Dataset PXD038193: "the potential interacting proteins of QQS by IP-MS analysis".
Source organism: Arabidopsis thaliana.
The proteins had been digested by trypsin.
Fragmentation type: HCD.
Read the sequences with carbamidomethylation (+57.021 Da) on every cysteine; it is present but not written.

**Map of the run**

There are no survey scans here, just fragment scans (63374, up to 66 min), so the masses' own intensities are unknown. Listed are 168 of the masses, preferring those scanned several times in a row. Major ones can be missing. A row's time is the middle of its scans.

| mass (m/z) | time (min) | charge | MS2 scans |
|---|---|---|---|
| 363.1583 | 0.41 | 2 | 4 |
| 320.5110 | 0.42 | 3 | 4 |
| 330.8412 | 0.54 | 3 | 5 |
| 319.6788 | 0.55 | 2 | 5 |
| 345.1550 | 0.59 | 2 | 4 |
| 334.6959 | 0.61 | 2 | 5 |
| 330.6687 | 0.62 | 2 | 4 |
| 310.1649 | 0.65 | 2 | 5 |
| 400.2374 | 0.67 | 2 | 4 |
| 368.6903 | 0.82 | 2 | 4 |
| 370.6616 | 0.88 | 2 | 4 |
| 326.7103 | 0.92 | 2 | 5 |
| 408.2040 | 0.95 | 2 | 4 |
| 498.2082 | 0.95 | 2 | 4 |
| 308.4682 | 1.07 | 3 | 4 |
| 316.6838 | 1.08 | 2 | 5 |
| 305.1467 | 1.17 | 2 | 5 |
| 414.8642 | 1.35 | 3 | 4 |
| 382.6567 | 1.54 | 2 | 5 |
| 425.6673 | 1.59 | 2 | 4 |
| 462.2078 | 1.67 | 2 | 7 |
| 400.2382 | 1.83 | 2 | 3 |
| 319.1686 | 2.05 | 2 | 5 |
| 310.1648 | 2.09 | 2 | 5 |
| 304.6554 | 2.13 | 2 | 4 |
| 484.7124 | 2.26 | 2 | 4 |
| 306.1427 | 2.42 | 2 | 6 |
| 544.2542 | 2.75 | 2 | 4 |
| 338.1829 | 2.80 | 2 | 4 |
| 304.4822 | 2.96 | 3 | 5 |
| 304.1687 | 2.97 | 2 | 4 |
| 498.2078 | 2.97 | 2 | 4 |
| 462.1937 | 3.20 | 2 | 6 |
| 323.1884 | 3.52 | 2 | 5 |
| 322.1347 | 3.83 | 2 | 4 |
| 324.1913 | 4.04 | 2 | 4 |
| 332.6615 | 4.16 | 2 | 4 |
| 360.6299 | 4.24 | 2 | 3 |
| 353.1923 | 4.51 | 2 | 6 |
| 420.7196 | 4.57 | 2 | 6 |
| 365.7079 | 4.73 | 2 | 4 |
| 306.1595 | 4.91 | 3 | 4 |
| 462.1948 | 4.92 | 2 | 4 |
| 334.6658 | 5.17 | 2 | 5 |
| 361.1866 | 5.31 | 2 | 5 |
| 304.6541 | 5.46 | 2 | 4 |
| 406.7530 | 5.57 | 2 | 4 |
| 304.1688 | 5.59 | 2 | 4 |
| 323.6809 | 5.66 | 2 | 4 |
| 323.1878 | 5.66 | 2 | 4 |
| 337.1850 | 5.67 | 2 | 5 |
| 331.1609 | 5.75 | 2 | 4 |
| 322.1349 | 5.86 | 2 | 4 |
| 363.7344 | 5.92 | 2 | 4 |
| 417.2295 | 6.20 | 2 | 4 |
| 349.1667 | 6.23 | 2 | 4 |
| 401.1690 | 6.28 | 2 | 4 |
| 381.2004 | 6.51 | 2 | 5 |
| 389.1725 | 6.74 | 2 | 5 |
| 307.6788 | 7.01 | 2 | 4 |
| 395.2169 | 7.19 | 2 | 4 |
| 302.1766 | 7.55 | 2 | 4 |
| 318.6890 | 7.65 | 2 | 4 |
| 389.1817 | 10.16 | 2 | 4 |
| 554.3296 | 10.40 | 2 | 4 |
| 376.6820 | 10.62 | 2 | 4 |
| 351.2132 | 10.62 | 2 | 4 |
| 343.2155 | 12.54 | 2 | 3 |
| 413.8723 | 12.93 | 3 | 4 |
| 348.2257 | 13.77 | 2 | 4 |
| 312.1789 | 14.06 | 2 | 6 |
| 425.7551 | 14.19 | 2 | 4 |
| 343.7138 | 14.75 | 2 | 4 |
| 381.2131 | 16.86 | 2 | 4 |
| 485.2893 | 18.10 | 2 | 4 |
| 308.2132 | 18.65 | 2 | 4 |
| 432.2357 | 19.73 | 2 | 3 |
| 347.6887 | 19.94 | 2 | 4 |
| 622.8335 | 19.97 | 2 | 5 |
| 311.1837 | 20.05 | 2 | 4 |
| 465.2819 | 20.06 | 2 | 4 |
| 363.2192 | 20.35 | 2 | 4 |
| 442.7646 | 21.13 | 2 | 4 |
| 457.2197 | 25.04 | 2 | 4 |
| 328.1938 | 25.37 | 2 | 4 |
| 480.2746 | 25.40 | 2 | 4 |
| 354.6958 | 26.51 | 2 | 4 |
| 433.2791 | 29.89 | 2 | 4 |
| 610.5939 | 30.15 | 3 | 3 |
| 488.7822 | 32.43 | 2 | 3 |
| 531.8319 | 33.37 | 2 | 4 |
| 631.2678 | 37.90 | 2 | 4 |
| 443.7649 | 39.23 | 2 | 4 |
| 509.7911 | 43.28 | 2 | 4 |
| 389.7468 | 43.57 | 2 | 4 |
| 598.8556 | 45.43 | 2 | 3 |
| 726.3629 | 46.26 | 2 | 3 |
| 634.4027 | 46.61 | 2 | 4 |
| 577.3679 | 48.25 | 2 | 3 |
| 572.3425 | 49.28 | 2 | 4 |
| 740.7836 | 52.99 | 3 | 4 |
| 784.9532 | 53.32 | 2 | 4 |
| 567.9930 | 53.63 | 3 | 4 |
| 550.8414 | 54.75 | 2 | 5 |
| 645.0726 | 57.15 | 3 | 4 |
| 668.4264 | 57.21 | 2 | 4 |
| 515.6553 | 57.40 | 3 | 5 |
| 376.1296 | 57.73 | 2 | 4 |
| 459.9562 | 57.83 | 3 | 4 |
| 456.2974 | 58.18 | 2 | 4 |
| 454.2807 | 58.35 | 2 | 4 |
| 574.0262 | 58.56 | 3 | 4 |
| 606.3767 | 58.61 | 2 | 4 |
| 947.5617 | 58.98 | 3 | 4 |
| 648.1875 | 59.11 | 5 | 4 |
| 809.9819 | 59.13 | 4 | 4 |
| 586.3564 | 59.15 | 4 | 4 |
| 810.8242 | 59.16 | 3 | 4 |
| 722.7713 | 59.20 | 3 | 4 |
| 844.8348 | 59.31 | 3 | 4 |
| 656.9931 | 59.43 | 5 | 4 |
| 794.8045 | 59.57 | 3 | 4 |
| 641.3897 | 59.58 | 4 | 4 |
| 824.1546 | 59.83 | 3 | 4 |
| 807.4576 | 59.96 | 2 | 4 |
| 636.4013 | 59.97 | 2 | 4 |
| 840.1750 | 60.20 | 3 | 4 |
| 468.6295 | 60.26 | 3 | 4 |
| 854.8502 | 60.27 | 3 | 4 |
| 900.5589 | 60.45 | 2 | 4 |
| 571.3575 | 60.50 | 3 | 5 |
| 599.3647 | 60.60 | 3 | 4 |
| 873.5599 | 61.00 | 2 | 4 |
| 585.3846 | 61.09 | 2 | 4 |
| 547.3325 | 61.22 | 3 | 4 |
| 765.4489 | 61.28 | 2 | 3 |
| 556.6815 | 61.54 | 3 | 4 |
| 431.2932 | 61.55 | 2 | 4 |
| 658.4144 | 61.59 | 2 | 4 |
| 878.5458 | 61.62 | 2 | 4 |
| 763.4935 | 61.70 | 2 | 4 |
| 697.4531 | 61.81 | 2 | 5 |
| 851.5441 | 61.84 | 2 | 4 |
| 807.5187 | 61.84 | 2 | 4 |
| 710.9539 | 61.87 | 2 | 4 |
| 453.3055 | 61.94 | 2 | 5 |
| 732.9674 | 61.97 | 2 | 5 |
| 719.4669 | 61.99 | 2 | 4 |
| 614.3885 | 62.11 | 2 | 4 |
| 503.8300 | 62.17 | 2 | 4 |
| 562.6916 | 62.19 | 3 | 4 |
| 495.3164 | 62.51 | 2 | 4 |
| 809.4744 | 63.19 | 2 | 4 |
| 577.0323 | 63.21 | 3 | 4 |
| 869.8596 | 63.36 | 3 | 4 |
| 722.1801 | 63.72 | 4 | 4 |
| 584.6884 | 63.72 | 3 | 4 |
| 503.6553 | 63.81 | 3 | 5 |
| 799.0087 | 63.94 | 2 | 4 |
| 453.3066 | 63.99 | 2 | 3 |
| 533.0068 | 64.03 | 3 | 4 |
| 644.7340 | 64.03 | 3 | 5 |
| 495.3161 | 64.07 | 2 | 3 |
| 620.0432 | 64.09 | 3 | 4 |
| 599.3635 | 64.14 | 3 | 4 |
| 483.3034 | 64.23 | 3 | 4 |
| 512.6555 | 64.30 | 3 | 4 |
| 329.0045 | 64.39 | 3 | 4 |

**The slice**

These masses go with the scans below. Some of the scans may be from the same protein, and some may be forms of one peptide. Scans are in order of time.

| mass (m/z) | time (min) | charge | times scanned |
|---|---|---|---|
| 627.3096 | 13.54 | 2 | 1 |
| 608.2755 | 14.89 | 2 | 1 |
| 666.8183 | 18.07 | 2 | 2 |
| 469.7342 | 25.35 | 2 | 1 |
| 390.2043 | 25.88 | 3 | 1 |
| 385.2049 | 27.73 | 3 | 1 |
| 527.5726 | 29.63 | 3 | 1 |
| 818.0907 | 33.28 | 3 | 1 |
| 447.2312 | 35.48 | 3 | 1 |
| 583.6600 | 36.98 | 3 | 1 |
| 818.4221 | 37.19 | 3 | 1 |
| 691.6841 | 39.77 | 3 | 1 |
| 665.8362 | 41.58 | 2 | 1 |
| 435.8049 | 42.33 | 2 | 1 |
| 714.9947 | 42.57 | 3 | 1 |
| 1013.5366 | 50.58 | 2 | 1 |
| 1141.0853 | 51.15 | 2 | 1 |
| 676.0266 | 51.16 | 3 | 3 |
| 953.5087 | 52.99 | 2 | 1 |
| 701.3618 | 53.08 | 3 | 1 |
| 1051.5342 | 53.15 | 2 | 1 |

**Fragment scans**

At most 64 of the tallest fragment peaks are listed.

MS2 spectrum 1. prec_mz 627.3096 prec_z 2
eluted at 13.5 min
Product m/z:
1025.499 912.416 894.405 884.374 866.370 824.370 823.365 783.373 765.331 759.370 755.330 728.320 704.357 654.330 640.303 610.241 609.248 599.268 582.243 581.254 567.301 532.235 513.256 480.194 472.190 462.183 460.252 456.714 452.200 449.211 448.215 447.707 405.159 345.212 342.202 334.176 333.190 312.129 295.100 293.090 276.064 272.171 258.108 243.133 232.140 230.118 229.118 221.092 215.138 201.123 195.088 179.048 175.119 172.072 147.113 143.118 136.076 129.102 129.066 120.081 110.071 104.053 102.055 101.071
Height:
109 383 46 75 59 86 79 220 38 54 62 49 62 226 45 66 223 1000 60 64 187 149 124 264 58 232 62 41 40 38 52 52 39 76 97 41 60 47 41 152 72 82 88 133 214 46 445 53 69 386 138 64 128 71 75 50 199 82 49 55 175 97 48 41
First choice: DLIEESPHSAR, probability 0.99
From: Actin-related protein 4 (ARP4, Q84M92)
Peak assignments: y1 (175.119); y3 (333.190); y5 (567.301); y6 (654.330); y7 (783.373); y8 (912.416); y8++ (456.714); y9 (1025.499); y9++ (513.256); b2 (229.118); b3 (342.202); y8-H2O (894.405); y8-H2O++ (447.707); a2 (201.123); imm(E) (102.055); imm(H) (110.071)
Likely also present: AGELEDYQSSR, charge 2, m/z 627.78; its peaks: b2 (129.066); b3 (258.108); y5 (640.303); y6 (755.330); y7 (884.374)

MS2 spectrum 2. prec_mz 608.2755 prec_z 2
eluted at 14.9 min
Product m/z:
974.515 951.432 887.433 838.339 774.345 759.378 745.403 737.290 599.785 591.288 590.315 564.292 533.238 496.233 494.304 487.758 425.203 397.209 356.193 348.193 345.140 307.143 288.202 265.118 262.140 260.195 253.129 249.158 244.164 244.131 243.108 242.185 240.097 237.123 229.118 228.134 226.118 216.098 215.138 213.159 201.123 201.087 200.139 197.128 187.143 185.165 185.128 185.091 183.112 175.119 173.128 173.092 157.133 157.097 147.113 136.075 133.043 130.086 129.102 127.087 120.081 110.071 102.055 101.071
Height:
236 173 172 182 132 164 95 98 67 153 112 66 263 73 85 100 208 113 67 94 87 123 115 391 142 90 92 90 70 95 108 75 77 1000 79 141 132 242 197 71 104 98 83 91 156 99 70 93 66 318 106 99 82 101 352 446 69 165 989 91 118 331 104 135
First choice: TYLTGM[Oxidation]PECK, probability 0.99
From: AP-1 complex subunit mu-2 (AP1M2, O22715)
Peak assignments: y1 (147.113); y2 (307.143); y4 (533.238); y6 (737.290); y7 (838.339); y8 (951.432); b2 (265.118); y1-H2O (129.102); y1-NH3 (130.086); y7-CH4SO (774.345); y8-CH4SO (887.433); a2 (237.123); imm(E) (102.055); imm(C(cam)) (133.043); imm(Y) (136.075)

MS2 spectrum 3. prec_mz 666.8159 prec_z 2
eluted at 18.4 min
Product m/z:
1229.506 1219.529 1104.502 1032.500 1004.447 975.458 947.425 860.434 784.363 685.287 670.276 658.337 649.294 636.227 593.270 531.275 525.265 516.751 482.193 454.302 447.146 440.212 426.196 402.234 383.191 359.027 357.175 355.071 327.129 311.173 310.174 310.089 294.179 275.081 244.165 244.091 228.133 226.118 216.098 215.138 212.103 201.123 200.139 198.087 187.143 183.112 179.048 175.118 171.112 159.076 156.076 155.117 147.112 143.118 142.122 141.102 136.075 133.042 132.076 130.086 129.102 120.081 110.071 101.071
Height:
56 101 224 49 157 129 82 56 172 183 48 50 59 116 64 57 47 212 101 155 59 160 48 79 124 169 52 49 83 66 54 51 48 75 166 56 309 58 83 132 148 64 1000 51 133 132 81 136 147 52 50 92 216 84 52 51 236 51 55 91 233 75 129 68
First choice: LGGTGYVCNTYK, probability 0.99
From: tRNA (adenine(58)-N(1))-methyltransferase non-catalytic subunit TRM6 (AXX17_At2g43340, A0A178VXI6)
Peak assignments: y1 (147.112); y2 (310.174); y4 (525.265); y6 (784.363); y7 (947.425); y8 (1004.447); y11 (1219.529); b2 (171.112); b3 (228.133); y1-H2O (129.102); y1-NH3 (130.086); b4-H2O (311.173); a2 (143.118); a3 (200.139); internal GGT-H2O (198.087); internal GGT (216.098); imm(C(cam)) (133.042); imm(Y) (136.075)
Likely also present: NIEDSEIESAPK, charge 2, m/z 666.32; its peaks: y2 (244.165); b3 (357.175); y4 (402.234); y5 (531.275); y8 (860.434); y9 (975.458); y10 (1104.502)

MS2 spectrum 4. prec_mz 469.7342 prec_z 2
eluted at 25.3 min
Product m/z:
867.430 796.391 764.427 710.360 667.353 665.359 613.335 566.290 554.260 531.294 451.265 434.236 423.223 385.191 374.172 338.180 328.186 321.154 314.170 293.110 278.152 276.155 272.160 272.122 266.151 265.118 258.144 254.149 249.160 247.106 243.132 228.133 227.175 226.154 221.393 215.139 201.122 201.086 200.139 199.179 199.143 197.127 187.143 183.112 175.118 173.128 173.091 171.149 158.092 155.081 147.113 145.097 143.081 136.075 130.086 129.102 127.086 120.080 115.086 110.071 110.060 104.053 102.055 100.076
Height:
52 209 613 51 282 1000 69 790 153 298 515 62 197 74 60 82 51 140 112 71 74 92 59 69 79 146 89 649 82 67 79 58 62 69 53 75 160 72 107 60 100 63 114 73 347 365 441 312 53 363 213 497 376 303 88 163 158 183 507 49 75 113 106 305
First choice: AAELMFEK, probability 0.99
From: Actin-related protein 4 (ARP4, Q84M92)
Peak assignments: y1 (147.113); y2 (276.155); y3 (423.223); y4 (554.260); y5 (667.353); y6 (796.391); y7 (867.430); b2 (143.081); b3 (272.122); y1-H2O (129.102); y1-NH3 (130.086); y2-H2O (258.144); a2 (115.086); internal AEL (314.170); internal ELM (374.172); imm(E) (102.055); imm(M) (104.053); imm(F) (120.080)

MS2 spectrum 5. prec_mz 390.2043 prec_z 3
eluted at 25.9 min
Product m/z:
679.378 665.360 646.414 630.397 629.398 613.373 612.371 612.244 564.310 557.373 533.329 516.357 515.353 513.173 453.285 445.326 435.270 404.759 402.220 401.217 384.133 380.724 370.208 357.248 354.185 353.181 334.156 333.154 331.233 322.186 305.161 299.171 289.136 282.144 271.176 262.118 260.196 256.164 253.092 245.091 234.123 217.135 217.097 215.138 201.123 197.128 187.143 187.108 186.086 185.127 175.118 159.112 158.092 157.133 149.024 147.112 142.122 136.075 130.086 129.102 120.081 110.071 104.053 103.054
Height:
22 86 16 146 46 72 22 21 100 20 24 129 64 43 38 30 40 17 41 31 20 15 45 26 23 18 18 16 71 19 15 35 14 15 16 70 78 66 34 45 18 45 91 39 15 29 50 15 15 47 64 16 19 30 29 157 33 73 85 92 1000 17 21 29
First choice: DHMEVLSPIK, probability 0.90
From: Actin-related protein 4 (ARP4, Q84M92)
Peak assignments: y1 (147.112); y2 (260.196); y3 (357.248); b2 (253.092); b3 (384.133); b4 (513.173); b5 (612.244); y1-H2O (129.102); y1-NH3 (130.086); imm(M) (104.053); imm(H) (110.071)
Likely also present: FNALAIK, charge 2, m/z 388.74; its peaks: b2 (262.118); y3 (331.233); b3 (333.154); y5 (515.353); y6 (629.398)

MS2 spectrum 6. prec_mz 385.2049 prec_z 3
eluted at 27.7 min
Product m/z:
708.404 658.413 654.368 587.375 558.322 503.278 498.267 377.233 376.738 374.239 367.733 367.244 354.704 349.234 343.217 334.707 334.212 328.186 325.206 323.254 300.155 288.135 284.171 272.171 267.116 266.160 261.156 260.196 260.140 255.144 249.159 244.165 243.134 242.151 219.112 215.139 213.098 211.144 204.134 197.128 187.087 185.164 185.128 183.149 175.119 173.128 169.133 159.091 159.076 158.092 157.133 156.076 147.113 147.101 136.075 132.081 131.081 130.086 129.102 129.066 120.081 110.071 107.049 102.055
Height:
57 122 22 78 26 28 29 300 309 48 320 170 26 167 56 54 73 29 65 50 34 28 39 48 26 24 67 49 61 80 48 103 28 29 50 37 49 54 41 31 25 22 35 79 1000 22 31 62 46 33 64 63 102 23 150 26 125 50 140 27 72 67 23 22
First choice: SATWPLDVHK, probability 0.80
From: DEAD-box ATP-dependent RNA helicase 5 (RH5, Q9C551), if the peptide is right
Peak assignments: y1 (147.113); y2 (284.171); y4 (498.267); y6 (708.404); y6++ (354.704); b2 (159.076); y1-H2O (129.102); y1-NH3 (130.086); y2-H2O (266.160); a2 (131.081); imm(H) (110.071); imm(W) (159.091)

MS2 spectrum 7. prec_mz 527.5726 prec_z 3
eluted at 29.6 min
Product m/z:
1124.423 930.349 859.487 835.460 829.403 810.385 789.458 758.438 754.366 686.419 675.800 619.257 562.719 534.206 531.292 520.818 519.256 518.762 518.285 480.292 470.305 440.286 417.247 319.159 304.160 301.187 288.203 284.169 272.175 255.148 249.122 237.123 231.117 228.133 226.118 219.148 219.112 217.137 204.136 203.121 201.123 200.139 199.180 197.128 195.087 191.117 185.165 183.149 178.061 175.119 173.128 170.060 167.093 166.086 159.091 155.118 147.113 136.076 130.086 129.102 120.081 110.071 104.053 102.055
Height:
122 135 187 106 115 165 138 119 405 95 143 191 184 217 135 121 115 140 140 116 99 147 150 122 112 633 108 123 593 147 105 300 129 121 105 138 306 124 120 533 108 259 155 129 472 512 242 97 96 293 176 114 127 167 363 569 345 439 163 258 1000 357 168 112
First choice: VMLLGHDDSYMGDK, probability 0.99
From: Probable pectate lyase 4 (At1g30350, Q9C8G4)
Peak assignments: y1 (147.113); y3 (319.159); y8 (930.349); y9++ (534.206); y10 (1124.423); y10++ (562.719); y11++ (619.257); y12++ (675.800); b2 (231.117); y1-H2O (129.102); y1-NH3 (130.086); a2 (203.121); imm(M) (104.053); imm(H) (110.071); imm(Y) (136.076)

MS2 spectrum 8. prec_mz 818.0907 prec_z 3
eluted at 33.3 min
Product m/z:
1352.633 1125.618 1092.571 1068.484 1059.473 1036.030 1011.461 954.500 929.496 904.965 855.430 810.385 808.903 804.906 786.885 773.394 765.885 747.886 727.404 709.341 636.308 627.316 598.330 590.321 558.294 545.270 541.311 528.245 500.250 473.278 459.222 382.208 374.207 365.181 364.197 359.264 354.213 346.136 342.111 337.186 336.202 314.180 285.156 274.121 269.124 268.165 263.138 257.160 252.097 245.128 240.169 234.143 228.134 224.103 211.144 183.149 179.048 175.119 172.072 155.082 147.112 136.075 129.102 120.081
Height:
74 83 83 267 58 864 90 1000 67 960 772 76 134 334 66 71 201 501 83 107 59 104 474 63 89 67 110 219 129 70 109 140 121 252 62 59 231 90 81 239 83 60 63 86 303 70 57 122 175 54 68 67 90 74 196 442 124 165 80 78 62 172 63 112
First choice: NGPIYVVTNPSDNPTRPSPGTLR, probability 0.99
From: Probable pectate lyase 4 (At1g30350, Q9C8G4)
Peak assignments: y1 (175.119); y7 (727.404); y10++ (541.311); y11++ (598.330); y14++ (747.886); y15++ (804.906); y16++ (855.430); y17++ (904.965); y18++ (954.500); y19++ (1036.030); y20++ (1092.571); b2 (172.072); b3 (269.124); b4 (382.208); b5 (545.270); b3-NH3 (252.097); b4-H2O (364.197); b4-NH3 (365.181); b5-NH3 (528.245); b6-NH3 (627.316); a4 (354.213); internal GP (155.082); internal PI-CO (183.149); internal PI (211.144); internal YV (263.138); internal GPI (268.165); internal PIY (374.207); internal PIYV (473.278); imm(Y) (136.075)

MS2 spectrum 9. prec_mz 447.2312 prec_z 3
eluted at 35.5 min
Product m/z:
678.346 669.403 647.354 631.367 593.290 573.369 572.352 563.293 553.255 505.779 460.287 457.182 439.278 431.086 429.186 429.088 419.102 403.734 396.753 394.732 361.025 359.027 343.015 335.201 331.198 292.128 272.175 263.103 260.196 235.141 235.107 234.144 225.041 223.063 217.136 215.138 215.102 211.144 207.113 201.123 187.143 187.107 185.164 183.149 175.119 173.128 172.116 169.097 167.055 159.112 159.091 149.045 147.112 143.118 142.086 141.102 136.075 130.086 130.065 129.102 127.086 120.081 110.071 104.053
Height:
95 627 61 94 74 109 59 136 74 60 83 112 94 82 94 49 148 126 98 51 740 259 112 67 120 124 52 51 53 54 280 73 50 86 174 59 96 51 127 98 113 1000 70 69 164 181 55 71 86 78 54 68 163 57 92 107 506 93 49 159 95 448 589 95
First choice: DVDGFHPLNIGR, probability 0.99
From: Bifunctional protein FolD 3, chloroplastic (FOLD3, O65269) (or a close relative)
Peak assignments: y1 (175.119); y5 (572.352); y6 (669.403); y7++ (403.734); y9++ (505.779); y10++ (563.293); b2 (215.102); a2 (187.107); internal DGFH (457.182); imm(H) (110.071); imm(F) (120.081)

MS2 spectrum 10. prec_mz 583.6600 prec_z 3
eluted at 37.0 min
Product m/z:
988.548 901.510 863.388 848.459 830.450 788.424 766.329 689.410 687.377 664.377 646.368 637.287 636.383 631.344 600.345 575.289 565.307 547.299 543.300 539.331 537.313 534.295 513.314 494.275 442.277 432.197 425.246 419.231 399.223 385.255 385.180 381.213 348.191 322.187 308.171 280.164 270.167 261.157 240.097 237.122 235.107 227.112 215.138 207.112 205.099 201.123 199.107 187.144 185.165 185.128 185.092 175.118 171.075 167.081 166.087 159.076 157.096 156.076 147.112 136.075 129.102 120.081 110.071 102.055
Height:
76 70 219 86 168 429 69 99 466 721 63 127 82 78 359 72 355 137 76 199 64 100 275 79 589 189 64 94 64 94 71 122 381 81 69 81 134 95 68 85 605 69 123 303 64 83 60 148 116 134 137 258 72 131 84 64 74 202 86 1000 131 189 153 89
First choice: VAHGSLVPSLTSSAGPLR, probability 0.99
From: Probable pectate lyase 4 (At1g30350, Q9C8G4)
Peak assignments: y1 (175.118); y3 (385.255); y4 (442.277); y5 (513.314); y6 (600.345); y7 (687.377); y8 (788.424); y9 (901.510); y10 (988.548); y11++ (543.300); b3 (308.171); b6 (565.307); b7 (664.377); b8++ (381.213); b9 (848.459); y4-NH3 (425.246); y11-H2O++ (534.295); b6-H2O (547.299); b7-H2O (646.368); b9-H2O (830.450); a6 (537.313); a7 (636.383); internal PS-CO (157.096); internal SA (159.076); internal PS-H2O (167.081); internal PS (185.092); internal LT-CO (187.144); internal SL (201.123); internal LT (215.138); internal PSLT (399.223); imm(H) (110.071)

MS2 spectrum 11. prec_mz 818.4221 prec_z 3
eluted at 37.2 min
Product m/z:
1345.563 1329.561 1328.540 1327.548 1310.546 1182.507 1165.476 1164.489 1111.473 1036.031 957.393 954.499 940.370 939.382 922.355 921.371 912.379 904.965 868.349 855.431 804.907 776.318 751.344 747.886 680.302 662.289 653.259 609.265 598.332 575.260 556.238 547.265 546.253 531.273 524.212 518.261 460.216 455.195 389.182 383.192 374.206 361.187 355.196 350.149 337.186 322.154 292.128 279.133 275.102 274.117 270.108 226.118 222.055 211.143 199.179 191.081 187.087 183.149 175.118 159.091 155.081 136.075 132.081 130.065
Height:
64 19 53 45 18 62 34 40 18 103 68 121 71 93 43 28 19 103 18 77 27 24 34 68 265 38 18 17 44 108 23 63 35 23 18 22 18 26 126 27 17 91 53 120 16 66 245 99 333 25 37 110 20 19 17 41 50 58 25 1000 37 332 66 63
Compared with scan 8, the neutral mass is about 0.99 Da heavier. The peaks in common include scan 8's y1, y11++, y14++, y15++, y16++, y17++, y18++ and y19++. Moved by the same mass: scan 8's b4 to 383.192, b5 to 546.253.
First choice: N[Deamidated]GPIYVVTNPSDNPTRPSPGTLR, probability 0.85
From: Probable pectate lyase 4 (At1g30350, Q9C8G4)
Peak assignments: y1 (175.118); y11++ (598.332); y14++ (747.886); y15++ (804.907); y16++ (855.431); y17++ (904.965); y18++ (954.499); y19++ (1036.031); b3 (270.108); b4 (383.192); b5 (546.253); a4 (355.196); a5 (518.261); internal PIY (374.206); imm(Y) (136.075)

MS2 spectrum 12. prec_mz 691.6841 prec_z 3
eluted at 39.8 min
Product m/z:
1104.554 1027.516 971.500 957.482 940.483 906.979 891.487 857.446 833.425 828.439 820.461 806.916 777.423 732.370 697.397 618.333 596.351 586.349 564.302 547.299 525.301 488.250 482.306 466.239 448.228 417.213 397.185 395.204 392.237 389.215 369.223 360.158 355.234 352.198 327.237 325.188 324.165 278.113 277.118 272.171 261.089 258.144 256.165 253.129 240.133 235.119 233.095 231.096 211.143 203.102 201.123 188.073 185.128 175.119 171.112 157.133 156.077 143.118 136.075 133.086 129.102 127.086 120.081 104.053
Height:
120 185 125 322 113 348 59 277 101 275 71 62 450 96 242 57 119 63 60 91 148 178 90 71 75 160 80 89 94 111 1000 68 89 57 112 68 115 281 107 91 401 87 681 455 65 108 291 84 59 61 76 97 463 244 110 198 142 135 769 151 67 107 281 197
First choice: MEVTQRPPMAVTNAVSWR, probability 0.99
From: AP-1 complex subunit mu-2 (AP1M2, O22715)
Peak assignments: y1 (175.119); y3 (448.228); y4 (547.299); y5 (618.333); y6 (732.370); y7 (833.425); y7++ (417.213); y14++ (806.916); y15++ (857.446); y16++ (906.979); y17++ (971.500); b2 (261.089); b3 (360.158); a2 (233.095); internal AVS-H2O (240.133); internal AVS (258.144); imm(M) (104.053)
Likely also present: GGYFEMTNLPPR, charge 2, m/z 691.33; its peaks: y2 (272.171); b3 (278.113); y3 (369.223); y4 (482.306); y5 (596.351); y6 (697.397); y7 (828.439); y8 (957.482); y9 (1104.554)

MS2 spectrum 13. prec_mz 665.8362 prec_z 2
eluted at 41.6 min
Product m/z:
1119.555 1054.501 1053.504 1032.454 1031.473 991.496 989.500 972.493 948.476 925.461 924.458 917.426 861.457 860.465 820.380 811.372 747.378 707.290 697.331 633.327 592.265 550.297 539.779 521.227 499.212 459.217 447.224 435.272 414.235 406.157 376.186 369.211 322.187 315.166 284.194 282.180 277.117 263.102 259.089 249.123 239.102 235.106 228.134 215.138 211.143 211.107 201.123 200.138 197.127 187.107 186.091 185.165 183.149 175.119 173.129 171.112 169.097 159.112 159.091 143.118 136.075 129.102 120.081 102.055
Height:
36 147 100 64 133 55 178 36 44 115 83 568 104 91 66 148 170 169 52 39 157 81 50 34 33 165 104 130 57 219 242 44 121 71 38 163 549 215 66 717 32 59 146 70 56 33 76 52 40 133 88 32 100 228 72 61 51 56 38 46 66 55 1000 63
First choice: VSLNPIDACWR, probability 0.90
From: Probable pectate lyase 4 (At1g30350, Q9C8G4)
Peak assignments: y1 (175.119); y3 (521.227); y4 (592.265); y5 (707.290); y6 (820.380); y7 (917.426); y7++ (459.217); y8 (1031.473); b2 (187.107); b4 (414.235); b2-H2O (169.097); b3-H2O (282.180); a2 (159.112); internal SLN (315.166); imm(W) (159.091)
Likely also present: FEELNM[Oxidation]DLFR, charge 2, m/z 665.31; its peaks: b2 (277.117); y2 (322.187); b3 (406.157); y3 (435.272); y4 (550.297); y5 (697.331); y6 (811.372); y7 (924.458); y8 (1053.504)

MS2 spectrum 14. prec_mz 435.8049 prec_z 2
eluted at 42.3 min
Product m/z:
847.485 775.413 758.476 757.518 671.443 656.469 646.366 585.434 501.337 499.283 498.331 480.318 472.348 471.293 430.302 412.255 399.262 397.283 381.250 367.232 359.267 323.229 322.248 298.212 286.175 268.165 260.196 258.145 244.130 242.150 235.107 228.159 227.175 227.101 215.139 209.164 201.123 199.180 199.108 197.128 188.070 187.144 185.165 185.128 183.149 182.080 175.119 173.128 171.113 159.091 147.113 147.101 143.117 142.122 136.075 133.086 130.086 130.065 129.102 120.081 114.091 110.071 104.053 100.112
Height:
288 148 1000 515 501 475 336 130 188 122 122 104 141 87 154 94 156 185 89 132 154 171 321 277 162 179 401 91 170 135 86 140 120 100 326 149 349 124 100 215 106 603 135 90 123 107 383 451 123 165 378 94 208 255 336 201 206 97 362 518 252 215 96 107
First choice: ITALLVLK, probability 0.99
From: VAMP-like protein YKT61 (YKT61, Q9ZRD6) (or a close relative)
Peak assignments: y1 (147.113); y2 (260.196); y3 (359.267); y4 (472.348); y5 (585.434); y6 (656.469); y7 (757.518); b2 (215.139); b3 (286.175); b4 (399.262); y1-H2O (129.102); y1-NH3 (130.086); b2-H2O (197.128); b3-H2O (268.165); b4-H2O (381.250); a2 (187.144); internal ALL (298.212); internal ALLV (397.283)

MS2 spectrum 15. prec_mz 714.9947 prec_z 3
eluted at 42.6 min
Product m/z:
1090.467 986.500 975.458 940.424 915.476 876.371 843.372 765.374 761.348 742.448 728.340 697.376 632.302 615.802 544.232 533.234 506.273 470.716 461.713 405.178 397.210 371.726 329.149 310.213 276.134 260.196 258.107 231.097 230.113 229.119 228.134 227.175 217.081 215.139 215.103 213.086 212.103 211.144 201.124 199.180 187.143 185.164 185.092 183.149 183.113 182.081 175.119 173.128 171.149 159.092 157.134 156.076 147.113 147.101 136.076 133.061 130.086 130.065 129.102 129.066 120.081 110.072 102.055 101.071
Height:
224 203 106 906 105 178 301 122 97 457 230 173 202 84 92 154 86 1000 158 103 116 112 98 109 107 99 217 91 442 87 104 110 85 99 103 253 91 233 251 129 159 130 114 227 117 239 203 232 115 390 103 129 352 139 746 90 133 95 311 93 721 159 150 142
First choice: AGEFQVEDVDIPDTTESYK, probability 0.99
From: Actin-related protein 4 (ARP4, Q84M92)
Peak assignments: y1 (147.113); y3 (397.210); y6 (728.340); y7 (843.372); y8 (940.424); y8++ (470.716); b2 (129.066); b3 (258.107); b4 (405.178); b5 (533.234); b6 (632.302); b7 (761.348); b8 (876.371); b10 (1090.467); y1-H2O (129.102); y1-NH3 (130.086); y8-H2O++ (461.713); a2 (101.071); a3 (230.113); internal IP-CO (183.149); internal PD-CO (185.092); internal VE-CO (201.124); internal IP (211.144); internal PD (213.086); internal DV (215.103); internal DT (217.081); internal QV (228.134); internal VE (229.119); internal TE (231.097); internal FQ (276.134); imm(E) (102.055); imm(F) (120.081); imm(Y) (136.076)

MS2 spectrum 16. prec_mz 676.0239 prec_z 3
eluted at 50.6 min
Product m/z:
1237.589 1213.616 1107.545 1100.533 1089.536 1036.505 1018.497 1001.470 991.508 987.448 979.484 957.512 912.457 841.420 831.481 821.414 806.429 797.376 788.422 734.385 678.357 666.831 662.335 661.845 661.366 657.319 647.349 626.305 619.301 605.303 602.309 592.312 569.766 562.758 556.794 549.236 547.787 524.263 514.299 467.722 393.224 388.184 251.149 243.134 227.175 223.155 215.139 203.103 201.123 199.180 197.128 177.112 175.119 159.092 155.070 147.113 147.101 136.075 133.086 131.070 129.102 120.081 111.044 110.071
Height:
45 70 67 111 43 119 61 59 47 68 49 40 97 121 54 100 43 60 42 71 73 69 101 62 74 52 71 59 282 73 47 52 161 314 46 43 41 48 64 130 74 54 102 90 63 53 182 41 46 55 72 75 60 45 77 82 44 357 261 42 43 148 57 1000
First choice: ELYSSILLAGGTSSMQQLK, probability 0.99
From: Actin-related protein 4 (ARP4, Q84M92)
Peak assignments: y1 (147.113); y5 (647.349); y6 (734.385); y7 (821.414); y9 (979.484); y10 (1036.505); y11 (1107.545); b2 (243.134); b7 (806.429); y1-H2O (129.102); y10-H2O (1018.497); y11-H2O (1089.536); y12-NH3++ (602.309); b3-H2O (388.184); b7-H2O (788.422); a2 (215.139); imm(Y) (136.075)

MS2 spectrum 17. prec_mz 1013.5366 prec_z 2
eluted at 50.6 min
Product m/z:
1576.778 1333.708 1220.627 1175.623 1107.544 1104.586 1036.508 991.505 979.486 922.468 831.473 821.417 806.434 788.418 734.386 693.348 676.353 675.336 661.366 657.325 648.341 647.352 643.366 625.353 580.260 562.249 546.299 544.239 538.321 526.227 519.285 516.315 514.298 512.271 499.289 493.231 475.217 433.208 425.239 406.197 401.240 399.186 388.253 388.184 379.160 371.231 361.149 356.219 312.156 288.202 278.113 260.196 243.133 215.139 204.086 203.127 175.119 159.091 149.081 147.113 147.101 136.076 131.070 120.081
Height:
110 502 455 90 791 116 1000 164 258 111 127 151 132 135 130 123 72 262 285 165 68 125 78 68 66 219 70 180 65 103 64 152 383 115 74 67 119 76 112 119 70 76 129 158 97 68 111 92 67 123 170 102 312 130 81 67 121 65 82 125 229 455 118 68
The same neutral mass as scan 16, at another charge and at about the same time. Shared peaks include scan 16's b7, y1, y5, y6, y7, y9, y10 and y11.
First choice: ELYSSILLAGGTSSMQQLK, probability 0.90
From: Actin-related protein 4 (ARP4, Q84M92)
Peak assignments: y1 (147.113); y2 (260.196); y3 (388.253); y4 (516.315); y5 (647.352); y6 (734.386); y7 (821.417); y8 (922.468); y9 (979.486); y10 (1036.508); y11 (1107.544); y12 (1220.627); y13 (1333.708); b2 (243.133); b3 (406.197); b4 (493.231); b5 (580.260); b6 (693.348); b7 (806.434); b11 (1104.586); y3-NH3 (371.231); y4-NH3 (499.289); b3-H2O (388.184); b4-H2O (475.217); b5-H2O (562.249); b6-H2O (675.336); b7-H2O (788.418); a2 (215.139); internal SSIL (401.240); imm(Y) (136.076)

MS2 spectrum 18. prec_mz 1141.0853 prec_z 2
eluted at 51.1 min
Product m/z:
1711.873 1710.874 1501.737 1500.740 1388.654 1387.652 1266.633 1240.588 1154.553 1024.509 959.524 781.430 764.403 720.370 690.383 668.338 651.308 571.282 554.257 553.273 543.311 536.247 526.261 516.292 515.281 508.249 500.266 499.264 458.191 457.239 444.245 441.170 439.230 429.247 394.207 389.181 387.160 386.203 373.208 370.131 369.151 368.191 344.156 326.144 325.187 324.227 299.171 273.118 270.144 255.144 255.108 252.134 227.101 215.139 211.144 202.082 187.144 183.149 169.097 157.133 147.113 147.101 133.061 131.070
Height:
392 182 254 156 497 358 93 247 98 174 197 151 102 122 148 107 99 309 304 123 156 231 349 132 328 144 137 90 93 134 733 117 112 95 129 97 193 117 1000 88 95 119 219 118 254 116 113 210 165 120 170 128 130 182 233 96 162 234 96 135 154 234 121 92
First choice: AIGGSANPIIFSEGNYFVAPEK, probability 0.99
From: Probable pectate lyase 4 (At1g30350, Q9C8G4)
Peak assignments: y1 (147.113); y3 (373.208); y4 (444.245); y5 (543.311); y6 (690.383); y9 (1024.509); y11 (1240.588); y12 (1387.652); y13 (1500.740); y15 (1710.874); b4 (299.171); b5 (386.203); b6 (457.239); b7 (571.282); b8 (668.338); b5-H2O (368.191); b6-H2O (439.230); b7-H2O (553.273); b7-NH3 (554.257); b8-NH3 (651.308); a2 (157.133); a6 (429.247); internal AP (169.097); internal PI-CO (183.149); internal GGS (202.082); internal PI (211.144); internal PE (227.101); internal SAN-H2O (255.108); internal SAN (273.118); internal PII (324.227); internal NPI (325.187); y12 iso1 (1388.654); y13 iso1 (1501.737)

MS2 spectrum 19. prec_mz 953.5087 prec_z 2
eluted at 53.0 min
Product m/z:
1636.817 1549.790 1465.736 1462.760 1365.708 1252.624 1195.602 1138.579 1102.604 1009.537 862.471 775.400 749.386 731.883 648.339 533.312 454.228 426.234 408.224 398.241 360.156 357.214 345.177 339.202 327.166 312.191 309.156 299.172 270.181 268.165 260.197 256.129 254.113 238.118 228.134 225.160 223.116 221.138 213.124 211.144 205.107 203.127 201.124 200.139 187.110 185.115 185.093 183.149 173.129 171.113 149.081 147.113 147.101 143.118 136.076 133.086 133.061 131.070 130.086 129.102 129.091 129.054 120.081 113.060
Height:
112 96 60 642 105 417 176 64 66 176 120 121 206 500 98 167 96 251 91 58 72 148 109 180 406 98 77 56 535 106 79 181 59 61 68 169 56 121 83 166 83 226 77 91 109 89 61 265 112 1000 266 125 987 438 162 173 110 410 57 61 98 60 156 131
First choice: AVVSSPLGGEFLTDCLLK, probability 0.99
From: Actin-related protein 4 (ARP4, Q84M92)
Peak assignments: y1 (147.113); y2 (260.197); y4 (533.312); y5 (648.339); y6 (749.386); y7 (862.471); y8 (1009.537); y9 (1138.579); y10 (1195.602); y11 (1252.624); y12 (1365.708); y13 (1462.760); y13++ (731.883); y14 (1549.790); y14++ (775.400); y15 (1636.817); b2 (171.113); b3 (270.181); b4 (357.214); y1-H2O (129.102); y1-NH3 (130.086); b4-H2O (339.202); b5-H2O (426.234); a2 (143.118); internal PL-CO (183.149); internal SP (185.093); internal PL (211.144); internal LGG (228.134); internal PLG (268.165); internal PLGGE (454.228); imm(F) (120.081)

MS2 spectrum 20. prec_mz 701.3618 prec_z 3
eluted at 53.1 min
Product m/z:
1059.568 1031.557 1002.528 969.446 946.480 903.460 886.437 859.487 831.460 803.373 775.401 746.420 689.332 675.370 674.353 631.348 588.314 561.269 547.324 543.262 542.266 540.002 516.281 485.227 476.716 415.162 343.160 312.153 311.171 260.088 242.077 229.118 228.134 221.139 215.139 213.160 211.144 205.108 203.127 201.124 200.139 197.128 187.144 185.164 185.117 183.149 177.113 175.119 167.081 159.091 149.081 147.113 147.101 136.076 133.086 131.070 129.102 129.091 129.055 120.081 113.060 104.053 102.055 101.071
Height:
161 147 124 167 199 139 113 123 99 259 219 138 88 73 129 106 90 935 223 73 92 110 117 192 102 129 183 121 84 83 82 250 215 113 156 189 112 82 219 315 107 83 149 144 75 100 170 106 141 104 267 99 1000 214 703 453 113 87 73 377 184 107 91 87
First choice: VPDVMFNPSIVQTIPGMEK, probability 0.99
From: Actin-related protein 4 (ARP4, Q84M92)
Peak assignments: y1 (147.113); y5 (561.269); y6 (674.353); y7 (775.401); y8 (903.460); y9 (1002.528); b2 (197.128); b3 (312.153); b5 (542.266); b6 (689.332); b7 (803.373); y1-H2O (129.102); y5-H2O (543.262); y8-NH3 (886.437); b9-H2O (969.446); internal PGME (415.162); imm(Q) (101.071); imm(E) (102.055); imm(M) (104.053); imm(F) (120.081)

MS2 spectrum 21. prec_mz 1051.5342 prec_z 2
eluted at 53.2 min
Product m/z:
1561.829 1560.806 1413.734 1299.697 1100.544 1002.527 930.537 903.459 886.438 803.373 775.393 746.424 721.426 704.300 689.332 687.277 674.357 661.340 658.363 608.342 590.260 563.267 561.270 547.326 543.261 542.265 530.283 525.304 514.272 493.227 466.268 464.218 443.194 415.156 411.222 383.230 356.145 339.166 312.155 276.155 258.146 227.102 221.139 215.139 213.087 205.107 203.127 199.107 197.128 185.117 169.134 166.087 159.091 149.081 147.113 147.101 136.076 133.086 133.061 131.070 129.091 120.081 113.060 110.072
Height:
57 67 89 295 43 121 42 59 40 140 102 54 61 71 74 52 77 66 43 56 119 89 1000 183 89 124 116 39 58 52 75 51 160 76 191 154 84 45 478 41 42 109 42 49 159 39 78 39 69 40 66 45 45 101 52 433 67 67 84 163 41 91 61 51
Same neutral mass as scan 20, in a different charge state and at about the same time. Shared peaks include that scan's b5, b6, b7, y1, y5, y6, y8 and y9.
First choice: VPDVMFNPSIVQTIPGMEK, probability 0.99
From: Actin-related protein 4 (ARP4, Q84M92)
Peak assignments: y1 (147.113); y2 (276.155); y4 (464.218); y5 (561.270); y6 (674.357); y8 (903.459); y9 (1002.527); y12 (1299.697); y13 (1413.734); y14 (1560.806); b2 (197.128); b3 (312.155); b4 (411.222); b5 (542.265); b6 (689.332); b7 (803.373); b10 (1100.544); y2-H2O (258.146); y5-H2O (543.261); y8-NH3 (886.438); a2 (169.134); a4 (383.230); a5 (514.272); a6 (661.340); internal PD (213.087); internal TI (215.139); internal PDVM (443.194); internal PSIVQ (525.304); internal PDVMF (590.260); imm(F) (120.081)

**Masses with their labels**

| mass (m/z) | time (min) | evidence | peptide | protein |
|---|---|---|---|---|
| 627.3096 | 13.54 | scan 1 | DLIEESPHSAR | ARP4 |
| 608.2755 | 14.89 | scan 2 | TYLTGM[Oxidation]PECK | AP1M2 |
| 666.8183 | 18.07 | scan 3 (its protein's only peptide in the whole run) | LGGTGYVCNTYK | tRNA (adenine(58)-N(1))-methyltransferase non-catalytic subunit TRM6 (A0A178VXI6) (rests on one peptide) |
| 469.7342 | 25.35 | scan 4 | AAELMFEK | ARP4 |
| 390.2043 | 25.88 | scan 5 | DHMEVLSPIK | ARP4 |
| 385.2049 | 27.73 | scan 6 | SATWPLDVHK (uncertain) | RH5, if the peptide is right |
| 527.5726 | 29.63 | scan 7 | VMLLGHDDSYMGDK | At1g30350 |
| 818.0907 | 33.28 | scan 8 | NGPIYVVTNPSDNPTRPSPGTLR | At1g30350 |
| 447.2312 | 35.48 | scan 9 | DVDGFHPLNIGR | FOLD3 (or a close relative) |
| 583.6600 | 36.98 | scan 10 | VAHGSLVPSLTSSAGPLR | At1g30350 |
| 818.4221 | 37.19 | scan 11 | N[Deamidated]GPIYVVTNPSDNPTRPSPGTLR | At1g30350 |
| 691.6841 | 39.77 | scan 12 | MEVTQRPPMAVTNAVSWR | AP1M2 |
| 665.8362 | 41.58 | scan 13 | VSLNPIDACWR | At1g30350 |
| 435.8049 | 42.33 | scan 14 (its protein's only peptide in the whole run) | ITALLVLK | YKT61 (or a close relative) (rests on one peptide) |
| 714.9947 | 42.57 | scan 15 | AGEFQVEDVDIPDTTESYK | ARP4 |
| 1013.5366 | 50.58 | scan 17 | ELYSSILLAGGTSSMQQLK | ARP4 |
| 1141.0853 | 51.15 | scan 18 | AIGGSANPIIFSEGNYFVAPEK | At1g30350 |
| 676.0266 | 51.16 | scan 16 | ELYSSILLAGGTSSMQQLK | ARP4 |
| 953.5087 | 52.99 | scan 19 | AVVSSPLGGEFLTDCLLK | ARP4 |
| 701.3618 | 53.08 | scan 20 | VPDVMFNPSIVQTIPGMEK | ARP4 |
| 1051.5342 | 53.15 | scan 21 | VPDVMFNPSIVQTIPGMEK | ARP4 |

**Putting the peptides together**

- Scans 1, 4, 5, 15, 16, 17, 19, 20 and 21: 7 peptides of Actin-related protein 4 (ARP4, Q84M92). These scans cover residues 87-96, 143-150, 198-215, 237-255, 308-326, 355-373 and 379-389 of its 441 residues.
- Scans 2 and 12: 2 peptides of AP-1 complex subunit mu-2 (AP1M2, O22715). These scans cover residues 145-162 and 204-213 of its 428 residues.
- Scans 7, 8, 10, 11, 13 and 18: 5 peptides of Probable pectate lyase 4 (At1g30350, Q9C8G4). These scans cover residues 33-43, 71-93, 216-229, 270-291 and 344-361 of its 368 residues.